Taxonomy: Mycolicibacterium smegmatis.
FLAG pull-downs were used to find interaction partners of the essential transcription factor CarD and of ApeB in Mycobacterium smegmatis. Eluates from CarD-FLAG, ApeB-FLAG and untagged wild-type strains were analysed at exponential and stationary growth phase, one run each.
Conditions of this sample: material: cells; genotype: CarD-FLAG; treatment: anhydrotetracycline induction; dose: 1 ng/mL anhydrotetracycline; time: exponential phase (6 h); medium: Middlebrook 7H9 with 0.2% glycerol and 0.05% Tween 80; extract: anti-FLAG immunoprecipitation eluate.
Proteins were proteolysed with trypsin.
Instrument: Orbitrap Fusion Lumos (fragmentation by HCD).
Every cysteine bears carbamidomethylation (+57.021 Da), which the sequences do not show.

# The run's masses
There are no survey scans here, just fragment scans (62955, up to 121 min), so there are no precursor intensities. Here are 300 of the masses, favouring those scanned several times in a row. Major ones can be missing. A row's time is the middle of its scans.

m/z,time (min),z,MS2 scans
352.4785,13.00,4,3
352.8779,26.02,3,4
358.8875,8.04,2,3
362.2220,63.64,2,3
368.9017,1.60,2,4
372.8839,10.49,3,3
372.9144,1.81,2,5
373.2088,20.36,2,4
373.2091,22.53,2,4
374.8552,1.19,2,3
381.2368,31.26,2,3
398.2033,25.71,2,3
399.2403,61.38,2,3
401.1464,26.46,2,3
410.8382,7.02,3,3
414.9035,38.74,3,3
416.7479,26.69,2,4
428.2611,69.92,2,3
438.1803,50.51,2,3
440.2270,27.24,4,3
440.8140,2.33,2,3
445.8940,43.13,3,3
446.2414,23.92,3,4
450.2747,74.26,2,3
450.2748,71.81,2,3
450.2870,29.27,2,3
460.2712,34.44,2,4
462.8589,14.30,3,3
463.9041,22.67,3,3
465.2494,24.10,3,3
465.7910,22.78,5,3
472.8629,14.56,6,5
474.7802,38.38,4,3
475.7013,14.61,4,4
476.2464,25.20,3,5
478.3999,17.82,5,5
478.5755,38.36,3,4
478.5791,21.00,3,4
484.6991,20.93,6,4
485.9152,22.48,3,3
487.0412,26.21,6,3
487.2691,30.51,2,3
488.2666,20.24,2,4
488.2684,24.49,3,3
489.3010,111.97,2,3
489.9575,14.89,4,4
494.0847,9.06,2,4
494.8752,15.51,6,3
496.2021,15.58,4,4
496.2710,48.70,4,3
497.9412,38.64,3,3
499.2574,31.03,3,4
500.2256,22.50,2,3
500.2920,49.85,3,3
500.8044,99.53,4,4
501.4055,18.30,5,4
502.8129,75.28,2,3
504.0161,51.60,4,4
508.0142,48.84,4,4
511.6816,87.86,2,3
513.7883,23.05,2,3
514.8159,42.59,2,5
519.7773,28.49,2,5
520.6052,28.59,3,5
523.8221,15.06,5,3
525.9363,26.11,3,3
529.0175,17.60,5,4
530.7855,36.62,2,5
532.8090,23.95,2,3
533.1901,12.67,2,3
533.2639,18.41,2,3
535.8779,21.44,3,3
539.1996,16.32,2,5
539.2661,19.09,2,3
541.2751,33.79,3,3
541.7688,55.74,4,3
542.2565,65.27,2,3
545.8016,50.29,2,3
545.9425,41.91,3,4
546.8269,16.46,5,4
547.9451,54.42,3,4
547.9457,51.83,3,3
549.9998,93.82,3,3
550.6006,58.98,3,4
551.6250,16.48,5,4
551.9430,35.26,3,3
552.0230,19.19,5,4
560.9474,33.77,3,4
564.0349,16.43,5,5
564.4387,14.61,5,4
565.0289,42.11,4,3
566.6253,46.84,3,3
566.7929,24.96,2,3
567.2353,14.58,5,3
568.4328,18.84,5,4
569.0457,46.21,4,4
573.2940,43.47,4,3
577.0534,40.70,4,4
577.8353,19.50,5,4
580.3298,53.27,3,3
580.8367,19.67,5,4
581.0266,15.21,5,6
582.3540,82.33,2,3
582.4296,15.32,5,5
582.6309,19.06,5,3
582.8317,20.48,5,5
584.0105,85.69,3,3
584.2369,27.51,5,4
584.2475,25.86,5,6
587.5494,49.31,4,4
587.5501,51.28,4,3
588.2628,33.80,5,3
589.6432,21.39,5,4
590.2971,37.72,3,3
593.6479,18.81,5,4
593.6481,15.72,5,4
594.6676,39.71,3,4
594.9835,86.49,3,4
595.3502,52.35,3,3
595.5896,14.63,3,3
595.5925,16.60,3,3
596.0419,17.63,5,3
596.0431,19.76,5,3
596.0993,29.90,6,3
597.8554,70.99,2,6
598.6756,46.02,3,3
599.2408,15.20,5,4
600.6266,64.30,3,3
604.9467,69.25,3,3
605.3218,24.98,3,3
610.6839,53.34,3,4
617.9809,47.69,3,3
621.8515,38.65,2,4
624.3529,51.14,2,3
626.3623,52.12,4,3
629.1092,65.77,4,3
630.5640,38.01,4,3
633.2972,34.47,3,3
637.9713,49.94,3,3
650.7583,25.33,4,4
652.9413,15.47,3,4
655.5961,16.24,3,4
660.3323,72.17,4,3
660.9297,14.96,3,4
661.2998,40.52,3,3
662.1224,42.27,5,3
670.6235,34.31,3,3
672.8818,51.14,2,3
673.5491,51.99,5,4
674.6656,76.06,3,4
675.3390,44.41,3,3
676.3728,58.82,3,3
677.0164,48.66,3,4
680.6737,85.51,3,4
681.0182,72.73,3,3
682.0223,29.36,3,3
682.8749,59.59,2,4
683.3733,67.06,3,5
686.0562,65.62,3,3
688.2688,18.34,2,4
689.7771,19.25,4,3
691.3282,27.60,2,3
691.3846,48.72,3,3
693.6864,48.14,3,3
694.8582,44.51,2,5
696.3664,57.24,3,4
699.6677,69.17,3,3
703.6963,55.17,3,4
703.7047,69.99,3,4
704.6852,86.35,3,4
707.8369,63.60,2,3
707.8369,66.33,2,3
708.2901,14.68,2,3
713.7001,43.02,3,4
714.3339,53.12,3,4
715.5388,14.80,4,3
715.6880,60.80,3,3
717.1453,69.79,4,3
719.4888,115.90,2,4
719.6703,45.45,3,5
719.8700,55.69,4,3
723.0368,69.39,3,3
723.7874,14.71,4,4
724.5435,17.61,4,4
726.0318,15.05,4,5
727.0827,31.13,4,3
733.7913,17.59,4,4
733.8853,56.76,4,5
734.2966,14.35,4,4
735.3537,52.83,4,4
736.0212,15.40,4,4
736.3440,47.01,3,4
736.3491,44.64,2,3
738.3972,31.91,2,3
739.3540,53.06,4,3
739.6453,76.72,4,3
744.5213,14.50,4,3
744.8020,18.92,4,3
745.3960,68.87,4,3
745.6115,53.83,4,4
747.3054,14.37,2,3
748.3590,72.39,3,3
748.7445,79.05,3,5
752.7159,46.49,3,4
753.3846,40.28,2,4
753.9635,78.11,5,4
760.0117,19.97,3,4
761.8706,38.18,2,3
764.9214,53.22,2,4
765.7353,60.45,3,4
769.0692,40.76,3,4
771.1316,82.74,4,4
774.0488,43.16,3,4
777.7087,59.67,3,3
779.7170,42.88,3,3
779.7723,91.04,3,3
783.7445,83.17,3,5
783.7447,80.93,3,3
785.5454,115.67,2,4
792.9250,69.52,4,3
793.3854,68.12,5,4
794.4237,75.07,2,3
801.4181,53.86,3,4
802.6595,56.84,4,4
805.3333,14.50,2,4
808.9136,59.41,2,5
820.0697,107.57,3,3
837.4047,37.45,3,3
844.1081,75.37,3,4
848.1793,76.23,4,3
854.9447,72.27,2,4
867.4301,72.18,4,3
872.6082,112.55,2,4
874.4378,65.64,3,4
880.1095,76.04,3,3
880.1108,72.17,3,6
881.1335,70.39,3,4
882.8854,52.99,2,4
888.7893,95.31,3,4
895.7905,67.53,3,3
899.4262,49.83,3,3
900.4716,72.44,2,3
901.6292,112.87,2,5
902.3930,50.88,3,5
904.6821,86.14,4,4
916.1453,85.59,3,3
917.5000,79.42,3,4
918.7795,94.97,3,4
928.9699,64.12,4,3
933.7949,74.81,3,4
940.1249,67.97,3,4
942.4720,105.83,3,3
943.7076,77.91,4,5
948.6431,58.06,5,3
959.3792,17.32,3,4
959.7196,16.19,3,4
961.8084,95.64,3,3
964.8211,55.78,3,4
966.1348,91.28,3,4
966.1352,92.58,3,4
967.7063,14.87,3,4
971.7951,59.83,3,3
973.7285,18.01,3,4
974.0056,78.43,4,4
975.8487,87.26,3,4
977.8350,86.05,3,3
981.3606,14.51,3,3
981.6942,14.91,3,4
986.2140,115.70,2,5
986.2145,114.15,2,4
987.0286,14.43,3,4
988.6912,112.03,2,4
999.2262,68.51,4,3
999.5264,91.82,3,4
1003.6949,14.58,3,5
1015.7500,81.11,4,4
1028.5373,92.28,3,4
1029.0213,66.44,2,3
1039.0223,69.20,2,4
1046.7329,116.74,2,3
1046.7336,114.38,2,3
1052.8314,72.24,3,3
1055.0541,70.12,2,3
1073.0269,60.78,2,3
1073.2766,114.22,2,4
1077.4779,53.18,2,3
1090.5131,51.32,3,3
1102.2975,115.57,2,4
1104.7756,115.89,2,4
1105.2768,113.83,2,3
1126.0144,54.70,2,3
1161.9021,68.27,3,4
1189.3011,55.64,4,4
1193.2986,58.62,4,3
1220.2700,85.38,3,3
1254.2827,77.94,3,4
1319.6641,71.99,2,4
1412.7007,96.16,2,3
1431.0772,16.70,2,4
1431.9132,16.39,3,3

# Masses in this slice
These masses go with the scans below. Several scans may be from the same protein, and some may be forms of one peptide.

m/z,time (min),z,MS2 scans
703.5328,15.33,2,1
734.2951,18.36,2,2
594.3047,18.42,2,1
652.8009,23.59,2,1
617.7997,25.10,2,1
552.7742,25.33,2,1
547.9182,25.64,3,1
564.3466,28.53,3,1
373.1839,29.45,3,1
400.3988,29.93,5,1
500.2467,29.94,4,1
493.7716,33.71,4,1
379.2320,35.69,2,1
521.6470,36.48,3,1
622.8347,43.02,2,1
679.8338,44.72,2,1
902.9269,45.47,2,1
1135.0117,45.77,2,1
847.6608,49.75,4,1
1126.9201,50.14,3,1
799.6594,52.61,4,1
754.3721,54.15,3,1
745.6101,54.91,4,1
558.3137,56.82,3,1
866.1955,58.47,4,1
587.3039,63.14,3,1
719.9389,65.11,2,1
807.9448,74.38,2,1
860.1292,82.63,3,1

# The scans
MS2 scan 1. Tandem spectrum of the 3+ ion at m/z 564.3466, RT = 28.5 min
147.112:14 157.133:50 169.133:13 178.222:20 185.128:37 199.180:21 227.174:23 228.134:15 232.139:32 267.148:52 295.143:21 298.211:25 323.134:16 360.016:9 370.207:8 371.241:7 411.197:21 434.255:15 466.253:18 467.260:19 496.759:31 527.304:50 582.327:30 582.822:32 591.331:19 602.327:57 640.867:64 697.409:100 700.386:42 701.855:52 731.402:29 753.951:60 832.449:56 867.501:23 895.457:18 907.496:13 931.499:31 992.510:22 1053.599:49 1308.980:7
Best hit: ALILVQPEDRPALKK (confidence 90%)
Peak identities: y1 147.112 | y9 1053.599 | y9²⁺ 527.304 | y10²⁺ 591.331 | y11²⁺ 640.867 | y12²⁺ 697.409 | y13²⁺ 753.951 | b2 185.128 | b3 298.211 | y10-H2O²⁺ 582.327 | y10-NH3²⁺ 582.822 | a2 157.133 | internal-LI-CO 199.180 | internal-LI 227.174 | internal-VQ 228.134

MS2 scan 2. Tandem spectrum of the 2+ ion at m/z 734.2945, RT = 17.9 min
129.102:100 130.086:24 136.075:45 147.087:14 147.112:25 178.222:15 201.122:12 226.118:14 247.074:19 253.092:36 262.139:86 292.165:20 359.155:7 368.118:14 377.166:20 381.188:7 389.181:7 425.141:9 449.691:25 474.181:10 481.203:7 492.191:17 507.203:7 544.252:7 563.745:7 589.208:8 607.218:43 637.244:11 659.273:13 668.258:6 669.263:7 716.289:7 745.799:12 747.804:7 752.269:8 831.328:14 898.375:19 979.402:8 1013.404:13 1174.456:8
Best hit: unassigned

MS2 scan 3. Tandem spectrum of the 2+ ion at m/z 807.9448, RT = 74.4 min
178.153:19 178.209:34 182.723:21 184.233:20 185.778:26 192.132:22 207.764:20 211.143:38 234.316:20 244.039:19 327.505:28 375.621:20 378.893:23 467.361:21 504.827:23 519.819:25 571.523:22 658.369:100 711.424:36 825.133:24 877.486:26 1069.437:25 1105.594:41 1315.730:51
Best hit: DAIPLLDQLYGGALR (confidence 45%)
Peak identities: y8 877.486 | y10 1105.594 | y12 1315.730 | y12²⁺ 658.369

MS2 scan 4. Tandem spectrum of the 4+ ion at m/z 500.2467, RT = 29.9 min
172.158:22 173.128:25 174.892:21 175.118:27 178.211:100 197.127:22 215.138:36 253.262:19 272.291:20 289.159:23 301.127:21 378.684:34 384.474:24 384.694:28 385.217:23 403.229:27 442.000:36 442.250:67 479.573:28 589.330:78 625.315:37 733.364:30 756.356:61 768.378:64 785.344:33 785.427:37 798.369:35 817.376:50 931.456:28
Best hit: SERPAFELHYPHMVER (confidence 90%)
Peak identities: y1 175.118 | y3 403.229 | y6 768.378 | y6²⁺ 384.694 | y7 931.456 | b7 817.376 | b13²⁺ 798.369 | y3-H2O 385.217 | y12-NH3²⁺ 756.356

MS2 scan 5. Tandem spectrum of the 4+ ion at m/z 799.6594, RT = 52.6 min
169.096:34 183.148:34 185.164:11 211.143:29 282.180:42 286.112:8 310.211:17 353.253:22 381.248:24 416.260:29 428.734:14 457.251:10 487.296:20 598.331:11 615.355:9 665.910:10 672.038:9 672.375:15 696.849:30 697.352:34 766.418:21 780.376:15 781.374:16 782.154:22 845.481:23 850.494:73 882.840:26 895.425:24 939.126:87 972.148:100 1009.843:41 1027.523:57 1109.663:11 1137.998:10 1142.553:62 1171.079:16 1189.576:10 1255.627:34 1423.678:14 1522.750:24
Best hit: APLVTVDRVDQFDIYAHLDGGGPSGQAGALR (confidence 90%)
Peak identities: y4 416.260 | y5 487.296 | y6 615.355 | y7 672.375 | y9²⁺ 428.734 | y12 1027.523 | y13 1142.553 | y14 1255.627 | y15²⁺ 696.849 | y27³⁺ 939.126 | y28³⁺ 972.148 | y29³⁺ 1009.843 | b2 169.096 | b3 282.180 | b4 381.248 | y6-NH3 598.331 | a4 353.253 | internal-PL-CO 183.148 | internal-PL 211.143 | internal-PLV 310.211 | y15²⁺ M+1 697.352

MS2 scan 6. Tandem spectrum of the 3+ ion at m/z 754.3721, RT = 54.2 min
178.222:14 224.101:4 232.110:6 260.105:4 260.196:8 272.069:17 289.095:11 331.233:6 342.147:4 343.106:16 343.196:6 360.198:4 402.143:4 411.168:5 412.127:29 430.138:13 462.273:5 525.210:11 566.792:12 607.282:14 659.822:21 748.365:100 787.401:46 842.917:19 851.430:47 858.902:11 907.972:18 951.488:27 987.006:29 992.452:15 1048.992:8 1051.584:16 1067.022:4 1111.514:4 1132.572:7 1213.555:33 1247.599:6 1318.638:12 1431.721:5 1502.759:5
Best hit: QCASLQAAIADAEQRGEMALK (confidence 99%)
Peak identities: y2 260.196 | y3 331.233 | y4 462.273 | y10 1132.572 | y10²⁺ 566.792 | y11 1247.599 | y12 1318.638 | y12²⁺ 659.822 | y13 1431.721 | y14 1502.759 | y15²⁺ 787.401 | y16²⁺ 851.430 | y17²⁺ 907.972 | y18²⁺ 951.488 | y19²⁺ 987.006 | y20²⁺ 1067.022 | b2 289.095 | y16-NH3²⁺ 842.917 | b2-NH3 272.069 | b3-NH3 343.106 | b4-NH3 430.138 | b11-H2O 1111.514 | b19-H2O²⁺ 992.452 | b20-H2O²⁺ 1048.992 | parent-H2O³⁺ 748.365

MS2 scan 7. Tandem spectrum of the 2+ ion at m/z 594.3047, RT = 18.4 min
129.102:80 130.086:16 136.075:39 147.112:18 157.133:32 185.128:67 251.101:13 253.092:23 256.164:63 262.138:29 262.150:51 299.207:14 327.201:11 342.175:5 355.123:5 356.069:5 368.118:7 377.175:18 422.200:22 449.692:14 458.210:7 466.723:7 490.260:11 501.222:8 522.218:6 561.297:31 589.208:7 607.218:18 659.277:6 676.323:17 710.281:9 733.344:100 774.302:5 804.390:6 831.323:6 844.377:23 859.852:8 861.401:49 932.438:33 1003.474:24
Best hit: LAAAQGDAIDSR (confidence 99%)
Peak identities: y2 262.150 | y3 377.175 | y4 490.260 | y5 561.297 | y6 676.323 | y7 733.344 | y8 861.401 | y9 932.438 | y9²⁺ 466.723 | y10 1003.474 | b2 185.128 | b3 256.164 | b4 327.201 | y8-NH3 844.377 | y8-H2O²⁺ 422.200 | y9-NH3²⁺ 458.210 | a2 157.133 | a4 299.207 | internal-AAAQ 342.175

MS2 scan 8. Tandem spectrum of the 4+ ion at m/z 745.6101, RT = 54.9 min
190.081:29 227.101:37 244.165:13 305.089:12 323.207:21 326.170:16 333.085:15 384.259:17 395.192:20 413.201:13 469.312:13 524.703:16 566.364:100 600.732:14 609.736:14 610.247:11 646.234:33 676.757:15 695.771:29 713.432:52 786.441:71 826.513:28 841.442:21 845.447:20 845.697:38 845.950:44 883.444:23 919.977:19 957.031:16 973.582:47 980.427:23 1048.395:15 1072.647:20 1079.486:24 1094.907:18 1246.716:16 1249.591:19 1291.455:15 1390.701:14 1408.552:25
Best hit: unknown

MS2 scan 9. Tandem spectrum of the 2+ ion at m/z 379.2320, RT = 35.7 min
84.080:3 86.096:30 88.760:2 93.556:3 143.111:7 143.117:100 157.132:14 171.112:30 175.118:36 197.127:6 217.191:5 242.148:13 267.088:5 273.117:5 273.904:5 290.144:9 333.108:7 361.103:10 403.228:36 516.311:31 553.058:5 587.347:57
Best hit: AVALLDR (confidence 80%)
Peak identities: y1 175.118 | y2 290.144 | y3 403.228 | y4 516.311 | y5 587.347 | b2 171.112 | b3 242.148 | y2-NH3 273.117 | a2 143.117 | imm L/I 86.096

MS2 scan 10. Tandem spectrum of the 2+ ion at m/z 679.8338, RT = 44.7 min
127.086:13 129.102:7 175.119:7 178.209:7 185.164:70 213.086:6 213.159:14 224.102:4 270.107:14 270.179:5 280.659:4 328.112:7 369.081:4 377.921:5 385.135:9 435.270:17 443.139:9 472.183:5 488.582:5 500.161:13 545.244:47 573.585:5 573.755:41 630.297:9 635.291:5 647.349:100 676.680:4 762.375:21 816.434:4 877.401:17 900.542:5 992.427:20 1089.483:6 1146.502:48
Best hit: VIGPDDDPDFLR (confidence 99%)
Peak identities: y1 175.119 | y3 435.270 | y5 647.349 | y6 762.375 | y7 877.401 | y8 992.427 | y9 1089.483 | y9²⁺ 545.244 | y10 1146.502 | y10²⁺ 573.755 | y11²⁺ 630.297 | b2 213.159 | b3 270.179 | a2 185.164 | internal-PD 213.086 | internal-GPD 270.107 | internal-PDD 328.112 | internal-GPDD 385.135 | internal-PDDD 443.139

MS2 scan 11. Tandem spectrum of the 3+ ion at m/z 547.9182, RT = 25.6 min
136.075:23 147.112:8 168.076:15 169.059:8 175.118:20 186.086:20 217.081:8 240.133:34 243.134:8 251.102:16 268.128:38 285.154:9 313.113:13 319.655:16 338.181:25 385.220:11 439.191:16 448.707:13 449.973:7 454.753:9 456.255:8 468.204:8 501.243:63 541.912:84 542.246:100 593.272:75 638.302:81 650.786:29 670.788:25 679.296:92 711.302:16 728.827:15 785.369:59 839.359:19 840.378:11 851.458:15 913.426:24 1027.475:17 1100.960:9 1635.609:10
Best hit: QGVGDSANQFHYYR (confidence 99%)
Peak identities: y1 175.118 | y2 338.181 | y3 501.243 | y4 638.302 | y4²⁺ 319.655 | y5 785.369 | y6 913.426 | y7 1027.475 | y9²⁺ 593.272 | y10²⁺ 650.786 | y11²⁺ 679.296 | y12²⁺ 728.827 | b2 186.086 | b3 285.154 | y6-NH3²⁺ 448.707 | y11-NH3²⁺ 670.788 | b2-H2O 168.076 | b2-NH3 169.059 | b3-NH3 268.128 | b5-H2O 439.191 | b8-H2O 711.302 | b9-H2O 839.359 | parent-H2O³⁺ 541.912 | imm Y 136.075 | parent-H2O³⁺ M+1 542.246

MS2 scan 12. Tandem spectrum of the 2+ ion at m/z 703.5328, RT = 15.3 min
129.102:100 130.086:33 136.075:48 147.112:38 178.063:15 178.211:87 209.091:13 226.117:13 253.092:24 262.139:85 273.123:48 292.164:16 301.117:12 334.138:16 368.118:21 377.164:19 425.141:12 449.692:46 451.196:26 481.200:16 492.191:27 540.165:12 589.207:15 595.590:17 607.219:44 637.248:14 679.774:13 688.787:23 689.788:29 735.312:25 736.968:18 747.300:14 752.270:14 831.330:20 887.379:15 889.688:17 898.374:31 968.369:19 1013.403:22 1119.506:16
Best hit: not identified

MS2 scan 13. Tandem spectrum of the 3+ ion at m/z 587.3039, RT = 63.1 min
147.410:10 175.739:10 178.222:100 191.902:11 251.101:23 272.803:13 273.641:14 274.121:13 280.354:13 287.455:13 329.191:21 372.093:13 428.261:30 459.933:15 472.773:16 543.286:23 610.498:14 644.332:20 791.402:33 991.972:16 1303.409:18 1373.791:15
Best hit: TNNNLADLIFTDVPGR (confidence 90%)
Peak identities: y3 329.191 | y4 428.261 | y5 543.286 | y6 644.332 | y7 791.402

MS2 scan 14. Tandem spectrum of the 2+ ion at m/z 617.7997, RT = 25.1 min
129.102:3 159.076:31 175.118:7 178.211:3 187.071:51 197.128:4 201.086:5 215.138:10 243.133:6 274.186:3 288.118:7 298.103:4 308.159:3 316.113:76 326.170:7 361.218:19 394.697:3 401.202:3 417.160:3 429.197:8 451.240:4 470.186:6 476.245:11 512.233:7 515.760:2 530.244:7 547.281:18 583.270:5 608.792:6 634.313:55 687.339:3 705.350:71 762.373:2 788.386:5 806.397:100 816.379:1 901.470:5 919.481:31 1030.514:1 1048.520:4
Best hit: [Acetyl]-SVAETGTSDAVR (confidence 90%)
Peak identities: y1 175.118 | y2 274.186 | y5 547.281 | y7 705.350 | y8 806.397 | b4 429.197 | b5 530.244 | y7-H2O 687.339 | y8-H2O 788.386 | y8-H2O²⁺ 394.697 | b5-H2O 512.233 | a4 401.202 | parent-H2O²⁺ 608.792 | internal-ETG 288.118

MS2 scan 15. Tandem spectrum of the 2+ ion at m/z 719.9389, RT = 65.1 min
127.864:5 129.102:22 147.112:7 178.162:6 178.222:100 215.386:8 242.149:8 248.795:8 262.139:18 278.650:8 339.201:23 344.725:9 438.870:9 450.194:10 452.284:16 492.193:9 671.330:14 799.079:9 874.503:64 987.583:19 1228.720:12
Best hit: LPLQIPMITTALK (confidence 90%)
Peak identities: y1 147.112 | y8 874.503 | y9 987.583 | y11 1228.720 | b4 452.284 | y1-H2O 129.102 | internal-PLQ 339.201

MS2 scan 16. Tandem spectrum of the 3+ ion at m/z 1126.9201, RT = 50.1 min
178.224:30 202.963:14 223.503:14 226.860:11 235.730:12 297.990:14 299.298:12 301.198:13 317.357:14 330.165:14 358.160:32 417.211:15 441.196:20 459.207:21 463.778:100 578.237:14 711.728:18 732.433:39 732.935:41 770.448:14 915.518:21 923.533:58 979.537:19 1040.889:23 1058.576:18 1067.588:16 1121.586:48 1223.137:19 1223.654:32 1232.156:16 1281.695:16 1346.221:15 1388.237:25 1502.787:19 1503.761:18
Best hit: [Acetyl]-TDVTETEVVTESAEPREPVIIDRPIQTVGR (confidence 60%)
Peak identities: y7 770.448 | y8²⁺ 463.778 | y13²⁺ 732.433 | y16²⁺ 923.533 | y28³⁺ 1040.889 | b3 358.160 | b4 459.207 | y17-NH3²⁺ 979.537 | y19-NH3²⁺ 1058.576 | y27-NH3²⁺ 1502.787 | b4-H2O 441.196 | a3 330.165 | y13²⁺ M+1 732.935

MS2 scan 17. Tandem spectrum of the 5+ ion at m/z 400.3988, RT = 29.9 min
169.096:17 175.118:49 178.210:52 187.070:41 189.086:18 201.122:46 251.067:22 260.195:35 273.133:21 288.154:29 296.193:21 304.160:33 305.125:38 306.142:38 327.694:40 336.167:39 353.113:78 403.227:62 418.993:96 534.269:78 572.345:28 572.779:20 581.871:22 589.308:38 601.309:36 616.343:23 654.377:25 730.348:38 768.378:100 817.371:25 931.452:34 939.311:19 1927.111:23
Same neutral mass as scan 4, at another charge and at about the same time. The peaks in common include scan 4's y1, y3 and y6.
Best hit: SERPAFELHYPHMVER (confidence 99%)
Peak identities: y1 175.118 | y2 304.160 | y3 403.227 | y4 534.269 | y5²⁺ 336.167 | y6 768.378 | a2 189.086

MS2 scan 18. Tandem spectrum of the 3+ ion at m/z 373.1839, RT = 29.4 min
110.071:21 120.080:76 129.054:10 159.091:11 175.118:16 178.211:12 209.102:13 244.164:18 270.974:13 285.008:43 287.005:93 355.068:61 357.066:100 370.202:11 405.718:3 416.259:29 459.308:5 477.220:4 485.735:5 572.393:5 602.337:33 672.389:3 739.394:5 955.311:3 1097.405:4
Best hit: FCAHWGLAR (confidence 99%)
Peak identities: y1 175.118 | y4 416.259 | y5 602.337 | y6 739.394 | y6²⁺ 370.202 | y7²⁺ 405.718 | y8²⁺ 485.735 | y8-NH3²⁺ 477.220 | imm H 110.071 | imm F 120.080 | imm W 159.091

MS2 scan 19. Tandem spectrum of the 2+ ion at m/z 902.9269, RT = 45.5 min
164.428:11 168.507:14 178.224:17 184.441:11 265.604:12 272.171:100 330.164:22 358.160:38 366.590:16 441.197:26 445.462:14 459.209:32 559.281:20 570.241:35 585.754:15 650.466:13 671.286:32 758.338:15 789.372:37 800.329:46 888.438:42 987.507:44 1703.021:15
Best hit: [Acetyl]-TDVTETEVVTESAEPR (confidence 90%)
Peak identities: y2 272.171 | y5 559.281 | y7 789.372 | y8 888.438 | y9 987.507 | b3 358.160 | b4 459.209 | b4-H2O 441.197 | b5-H2O 570.241 | b6-H2O 671.286 | b7-H2O 800.329 | a3 330.164

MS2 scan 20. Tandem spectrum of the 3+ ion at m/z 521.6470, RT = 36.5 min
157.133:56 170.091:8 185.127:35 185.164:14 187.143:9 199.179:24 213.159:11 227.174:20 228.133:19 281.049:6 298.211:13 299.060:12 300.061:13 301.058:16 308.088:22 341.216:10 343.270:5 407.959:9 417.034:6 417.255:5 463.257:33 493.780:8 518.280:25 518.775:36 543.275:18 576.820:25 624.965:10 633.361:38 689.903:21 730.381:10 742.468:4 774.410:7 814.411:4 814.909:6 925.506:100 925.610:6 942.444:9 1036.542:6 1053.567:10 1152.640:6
Relative to scan 1, this peptide measures about 128.10 Da lighter. The peaks in common include that scan's b2 and b3. Moved by the same mass, divided by the ion's charge: scan 1's y9 to 925.506 (y8 here), y9²⁺ to 463.257 (y8²⁺ here), y11²⁺ to 576.820 (y10²⁺ here), y12²⁺ to 633.361 (y11²⁺ here), y13²⁺ to 689.903 (y12²⁺ here).
Best hit: ALILVQPEDRPALK (confidence 90%)
Peak identities: y8 925.506 | y8²⁺ 463.257 | y9 1053.567 | y10 1152.640 | y10²⁺ 576.820 | y11²⁺ 633.361 | y12²⁺ 689.903 | b2 185.127 | b3 298.211 | y9-NH3 1036.542 | y9-H2O²⁺ 518.280 | y9-NH3²⁺ 518.775 | a2 157.133 | internal-LV-CO 185.164 | internal-LI-CO 199.179 | internal-LV 213.159 | internal-LI 227.174 | internal-VQ 228.133 | internal-LVQ 341.216

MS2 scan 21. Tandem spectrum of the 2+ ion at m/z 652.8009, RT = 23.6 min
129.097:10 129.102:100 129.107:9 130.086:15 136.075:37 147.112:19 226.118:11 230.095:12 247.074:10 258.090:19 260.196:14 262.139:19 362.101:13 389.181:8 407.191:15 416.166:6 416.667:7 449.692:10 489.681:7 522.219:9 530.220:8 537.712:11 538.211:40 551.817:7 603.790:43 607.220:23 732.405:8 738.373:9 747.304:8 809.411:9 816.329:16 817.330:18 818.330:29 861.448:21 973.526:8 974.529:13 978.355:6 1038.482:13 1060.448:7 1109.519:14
Best hit: no peptide assigned

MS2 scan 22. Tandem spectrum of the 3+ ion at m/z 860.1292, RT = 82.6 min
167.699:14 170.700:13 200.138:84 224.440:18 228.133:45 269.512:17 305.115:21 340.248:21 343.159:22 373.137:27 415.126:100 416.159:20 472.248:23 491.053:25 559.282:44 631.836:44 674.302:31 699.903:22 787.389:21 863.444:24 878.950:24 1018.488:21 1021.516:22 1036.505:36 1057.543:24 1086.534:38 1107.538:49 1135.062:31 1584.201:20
Best hit: LVRPADVDELTAVLGELLDSPAER (confidence 90%)
Peak identities: y4 472.248 | y5 559.282 | y6 674.302 | y7 787.389 | y10 1086.534 | y19²⁺ 1021.516 | b12-H2O²⁺ 631.836

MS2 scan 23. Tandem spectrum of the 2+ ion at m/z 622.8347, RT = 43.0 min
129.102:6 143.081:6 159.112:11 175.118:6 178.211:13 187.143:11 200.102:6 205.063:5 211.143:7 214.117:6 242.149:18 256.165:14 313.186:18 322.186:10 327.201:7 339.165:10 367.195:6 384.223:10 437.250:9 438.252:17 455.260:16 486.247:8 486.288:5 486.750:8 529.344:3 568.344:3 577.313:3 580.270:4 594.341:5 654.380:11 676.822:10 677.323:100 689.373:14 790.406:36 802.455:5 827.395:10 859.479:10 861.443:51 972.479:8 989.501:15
Best hit: AALQALPEEFR (confidence 99%)
Peak identities: y1 175.118 | y2 322.186 | y4 580.270 | y5 677.323 | y5²⁺ 339.165 | y6 790.406 | y7 861.443 | y8 989.501 | b2 143.081 | b3 256.165 | b4 384.223 | b5 455.260 | b6 568.344 | y8-NH3 972.479 | y8-H2O²⁺ 486.247 | b4-NH3 367.195 | b5-H2O 437.250 | internal-QA 200.102 | internal-LP 211.143 | internal-LQ 242.149 | internal-ALQ 313.186 | y8-H2O²⁺ M+1 486.750

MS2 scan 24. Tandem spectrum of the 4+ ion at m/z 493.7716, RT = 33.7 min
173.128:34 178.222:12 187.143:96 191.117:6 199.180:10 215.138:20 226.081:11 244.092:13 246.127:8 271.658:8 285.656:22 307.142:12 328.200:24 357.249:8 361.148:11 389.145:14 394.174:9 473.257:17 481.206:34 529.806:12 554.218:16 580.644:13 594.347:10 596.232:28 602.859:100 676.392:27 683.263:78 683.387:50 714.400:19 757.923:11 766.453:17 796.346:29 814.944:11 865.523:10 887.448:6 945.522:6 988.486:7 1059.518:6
Best hit: TLENYFPNKVHQQLIK (confidence 99%)
Peak identities: y3²⁺ 187.143 | y6 766.453 | y7 865.523 | y10²⁺ 602.859 | y11²⁺ 676.392 | y12²⁺ 757.923 | y13²⁺ 814.944 | b2 215.138 | y10-NH3²⁺ 594.347 | internal-ENYF 554.218
Probably co-isolated: CLKAPILSDSSCK (3+), giving y2 307.142 | y3 394.174 | y4 481.206 | y5 596.232 | y6 683.263 | b6 683.387 | y7 796.346

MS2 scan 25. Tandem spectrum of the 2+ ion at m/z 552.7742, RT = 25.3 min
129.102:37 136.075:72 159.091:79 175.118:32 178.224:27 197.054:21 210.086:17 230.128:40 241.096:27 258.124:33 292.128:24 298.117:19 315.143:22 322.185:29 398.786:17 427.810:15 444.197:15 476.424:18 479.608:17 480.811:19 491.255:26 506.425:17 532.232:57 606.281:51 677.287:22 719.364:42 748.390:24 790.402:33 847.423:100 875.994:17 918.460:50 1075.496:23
Best hit: WAGAIDTNTR (confidence 99%)
Peak identities: y1 175.118 | y4 491.255 | y5 606.281 | y6 719.364 | y7 790.402 | y8 847.423 | y9 918.460 | b2 258.124 | b3 315.143 | a2 230.128 | imm W 159.091

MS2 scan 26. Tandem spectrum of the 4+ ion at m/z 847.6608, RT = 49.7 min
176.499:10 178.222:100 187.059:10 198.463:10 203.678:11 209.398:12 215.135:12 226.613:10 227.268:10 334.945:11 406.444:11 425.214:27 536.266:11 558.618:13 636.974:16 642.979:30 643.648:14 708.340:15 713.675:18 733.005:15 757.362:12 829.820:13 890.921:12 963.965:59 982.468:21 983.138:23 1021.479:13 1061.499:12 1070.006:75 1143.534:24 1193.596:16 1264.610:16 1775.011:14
Best hit: LGSGGAPGTGSFLFPDPAVEHEALTEAAHASEHK (confidence 60%)
Peak identities: y6 708.340 | y11 1193.596 | y12 1264.610 | y18²⁺ 963.965 | y18³⁺ 642.979 | y19²⁺ 1021.479 | y20²⁺ 1070.006 | y20³⁺ 713.675 | y21²⁺ 1143.534 | y28³⁺ 982.468 | y14-NH3²⁺ 757.362 | y20-NH3²⁺ 1061.499 | b6-H2O 425.214

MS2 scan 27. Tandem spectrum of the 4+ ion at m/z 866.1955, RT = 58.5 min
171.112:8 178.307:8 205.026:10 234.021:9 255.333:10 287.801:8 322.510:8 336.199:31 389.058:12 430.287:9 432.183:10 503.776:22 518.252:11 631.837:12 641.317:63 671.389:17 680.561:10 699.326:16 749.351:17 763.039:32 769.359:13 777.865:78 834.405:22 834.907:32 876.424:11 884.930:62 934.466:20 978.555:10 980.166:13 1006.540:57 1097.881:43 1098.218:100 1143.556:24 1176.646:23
Best hit: AVPEQIRPWVPGTYVTLGTDGFGFSDTRPAAR (confidence 90%)
Peak identities: y6 671.389 | y6²⁺ 336.199 | y12²⁺ 641.317 | y14²⁺ 749.351 | y15²⁺ 777.865 | y16²⁺ 834.405 | y17²⁺ 884.930 | y18²⁺ 934.466 | y22²⁺ 1143.556 | y30³⁺ 1097.881 | b2 171.112 | b10 1176.646 | y17-NH3²⁺ 876.424 | y16²⁺ M+1 834.907 | y30³⁺ M+1 1098.218

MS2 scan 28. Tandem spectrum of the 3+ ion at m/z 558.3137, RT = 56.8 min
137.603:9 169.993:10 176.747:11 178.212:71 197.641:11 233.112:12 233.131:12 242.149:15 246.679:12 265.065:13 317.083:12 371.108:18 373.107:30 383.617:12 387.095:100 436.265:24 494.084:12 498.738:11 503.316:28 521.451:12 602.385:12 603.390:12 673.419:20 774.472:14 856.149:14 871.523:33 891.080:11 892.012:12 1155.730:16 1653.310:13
Best hit: AGIFQGVEPTAVAALTK (confidence 90%)
Peak identities: y5 503.316 | y6 602.385 | y7 673.419 | y8 774.472 | y9 871.523 | y9²⁺ 436.265 | b3 242.149

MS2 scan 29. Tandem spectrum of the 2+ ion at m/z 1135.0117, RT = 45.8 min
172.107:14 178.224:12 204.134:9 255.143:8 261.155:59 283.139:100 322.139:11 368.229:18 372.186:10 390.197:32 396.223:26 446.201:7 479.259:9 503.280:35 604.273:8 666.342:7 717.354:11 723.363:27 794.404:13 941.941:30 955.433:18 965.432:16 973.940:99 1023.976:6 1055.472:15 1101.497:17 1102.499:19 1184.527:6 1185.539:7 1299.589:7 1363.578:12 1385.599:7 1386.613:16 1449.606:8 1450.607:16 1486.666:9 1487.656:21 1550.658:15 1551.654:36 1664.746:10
Best hit: M[Oxidation]PLYAAYGSNMHPEQM[Oxidation]LQR (confidence 35%); M[Oxidation]PLYAAYGSNM[Oxidation]HPEQMLQR (confidence 20%)
Localization is not certain.
Peak identities (best match): y9 1185.539 | y10 1299.589 | y11 1386.613 | b13 1449.606

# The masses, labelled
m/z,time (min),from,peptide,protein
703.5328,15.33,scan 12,not assigned,-
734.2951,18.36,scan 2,not assigned,-
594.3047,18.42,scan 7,LAAAQGDAIDSR,Cytochrome bc1 complex cytochrome b subunit (A0R052)
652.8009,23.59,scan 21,not assigned,-
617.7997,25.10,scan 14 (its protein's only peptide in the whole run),[Acetyl]-SVAETGTSDAVR,Enoyl-CoA hydratase (A0QUJ3) (rests on one peptide)
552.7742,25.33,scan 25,WAGAIDTNTR,Oxidoreductase (A0QYH8)
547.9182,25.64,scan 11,QGVGDSANQFHYYR,Oxidoreductase (A0QYH8)
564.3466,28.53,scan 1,ALILVQPEDRPALKK,rpsI
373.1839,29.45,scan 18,FCAHWGLAR,Oxidoreductase (A0QYH8)
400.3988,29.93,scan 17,SERPAFELHYPHMVER,ctaD
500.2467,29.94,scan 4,SERPAFELHYPHMVER,ctaD
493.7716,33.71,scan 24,TLENYFPNKVHQQLIK,rpsI
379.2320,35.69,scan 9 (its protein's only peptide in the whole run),AVALLDR (uncertain),"Tetratricopeptide repeat domain protein (A0QUN1), if the peptide is right (rests on one peptide)"
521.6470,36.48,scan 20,ALILVQPEDRPALK,rpsI
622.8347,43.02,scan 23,AALQALPEEFR,sigH
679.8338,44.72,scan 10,VIGPDDDPDFLR,Uncharacterized protein (A0QR40)
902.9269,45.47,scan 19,[Acetyl]-TDVTETEVVTESAEPR,rpsI
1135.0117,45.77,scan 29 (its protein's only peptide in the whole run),M[Oxidation]PLYAAYGSNMHPEQM[Oxidation]LQR (only a guess),"Gamma-glutamylcyclotransferase (A0QT68), if the peptide is right (rests on one peptide)"
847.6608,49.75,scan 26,LGSGGAPGTGSFLFPDPAVEHEALTEAAHASEHK (uncertain),"Cytochrome bc1 complex cytochrome b subunit (A0R052), if the peptide is right"
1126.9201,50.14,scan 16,[Acetyl]-TDVTETEVVTESAEPREPVIIDRPIQTVGR (uncertain),"rpsI, if the peptide is right"
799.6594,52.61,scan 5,APLVTVDRVDQFDIYAHLDGGGPSGQAGALR,rpsI
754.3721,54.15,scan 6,QCASLQAAIADAEQRGEMALK,-
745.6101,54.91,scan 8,not assigned,-
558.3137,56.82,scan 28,AGIFQGVEPTAVAALTK,CRP-like cAMP-activated global transcriptional regulator (I7GFH6)
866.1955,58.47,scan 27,AVPEQIRPWVPGTYVTLGTDGFGFSDTRPAAR,aceE
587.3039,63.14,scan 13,TNNNLADLIFTDVPGR,CRP-like cAMP-activated global transcriptional regulator (I7GFH6)
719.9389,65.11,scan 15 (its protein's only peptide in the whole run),LPLQIPMITTALK,Membrane protein (A0QTS2) (rests on one peptide)
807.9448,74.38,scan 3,DAIPLLDQLYGGALR (only a guess),"sigH, if the peptide is right"
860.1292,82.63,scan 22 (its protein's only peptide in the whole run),LVRPADVDELTAVLGELLDSPAER,Glycosyl transferase (A0R6A9) (rests on one peptide)

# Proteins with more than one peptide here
- Scans 1, 5, 19, 20 and 24: 5 peptides of Small ribosomal subunit protein uS9 (rpsI, A0QSP9). These scans cover residues 2-17, 54-100 and 106-120 of its 150 residues. Scan 16 may belong here too.
- Scans 11, 18 and 25: 3 peptides of Oxidoreductase (MSMEG_3663, A0QYH8). These scans cover residues 292-305 and 361-379 of its 471 residues.
- Scans 13 and 28: 2 peptides of CRP-like cAMP-activated global transcriptional regulator (MSMEI_6029, I7GFH6). These scans cover residues 8-24 and 134-149 of its 224 residues.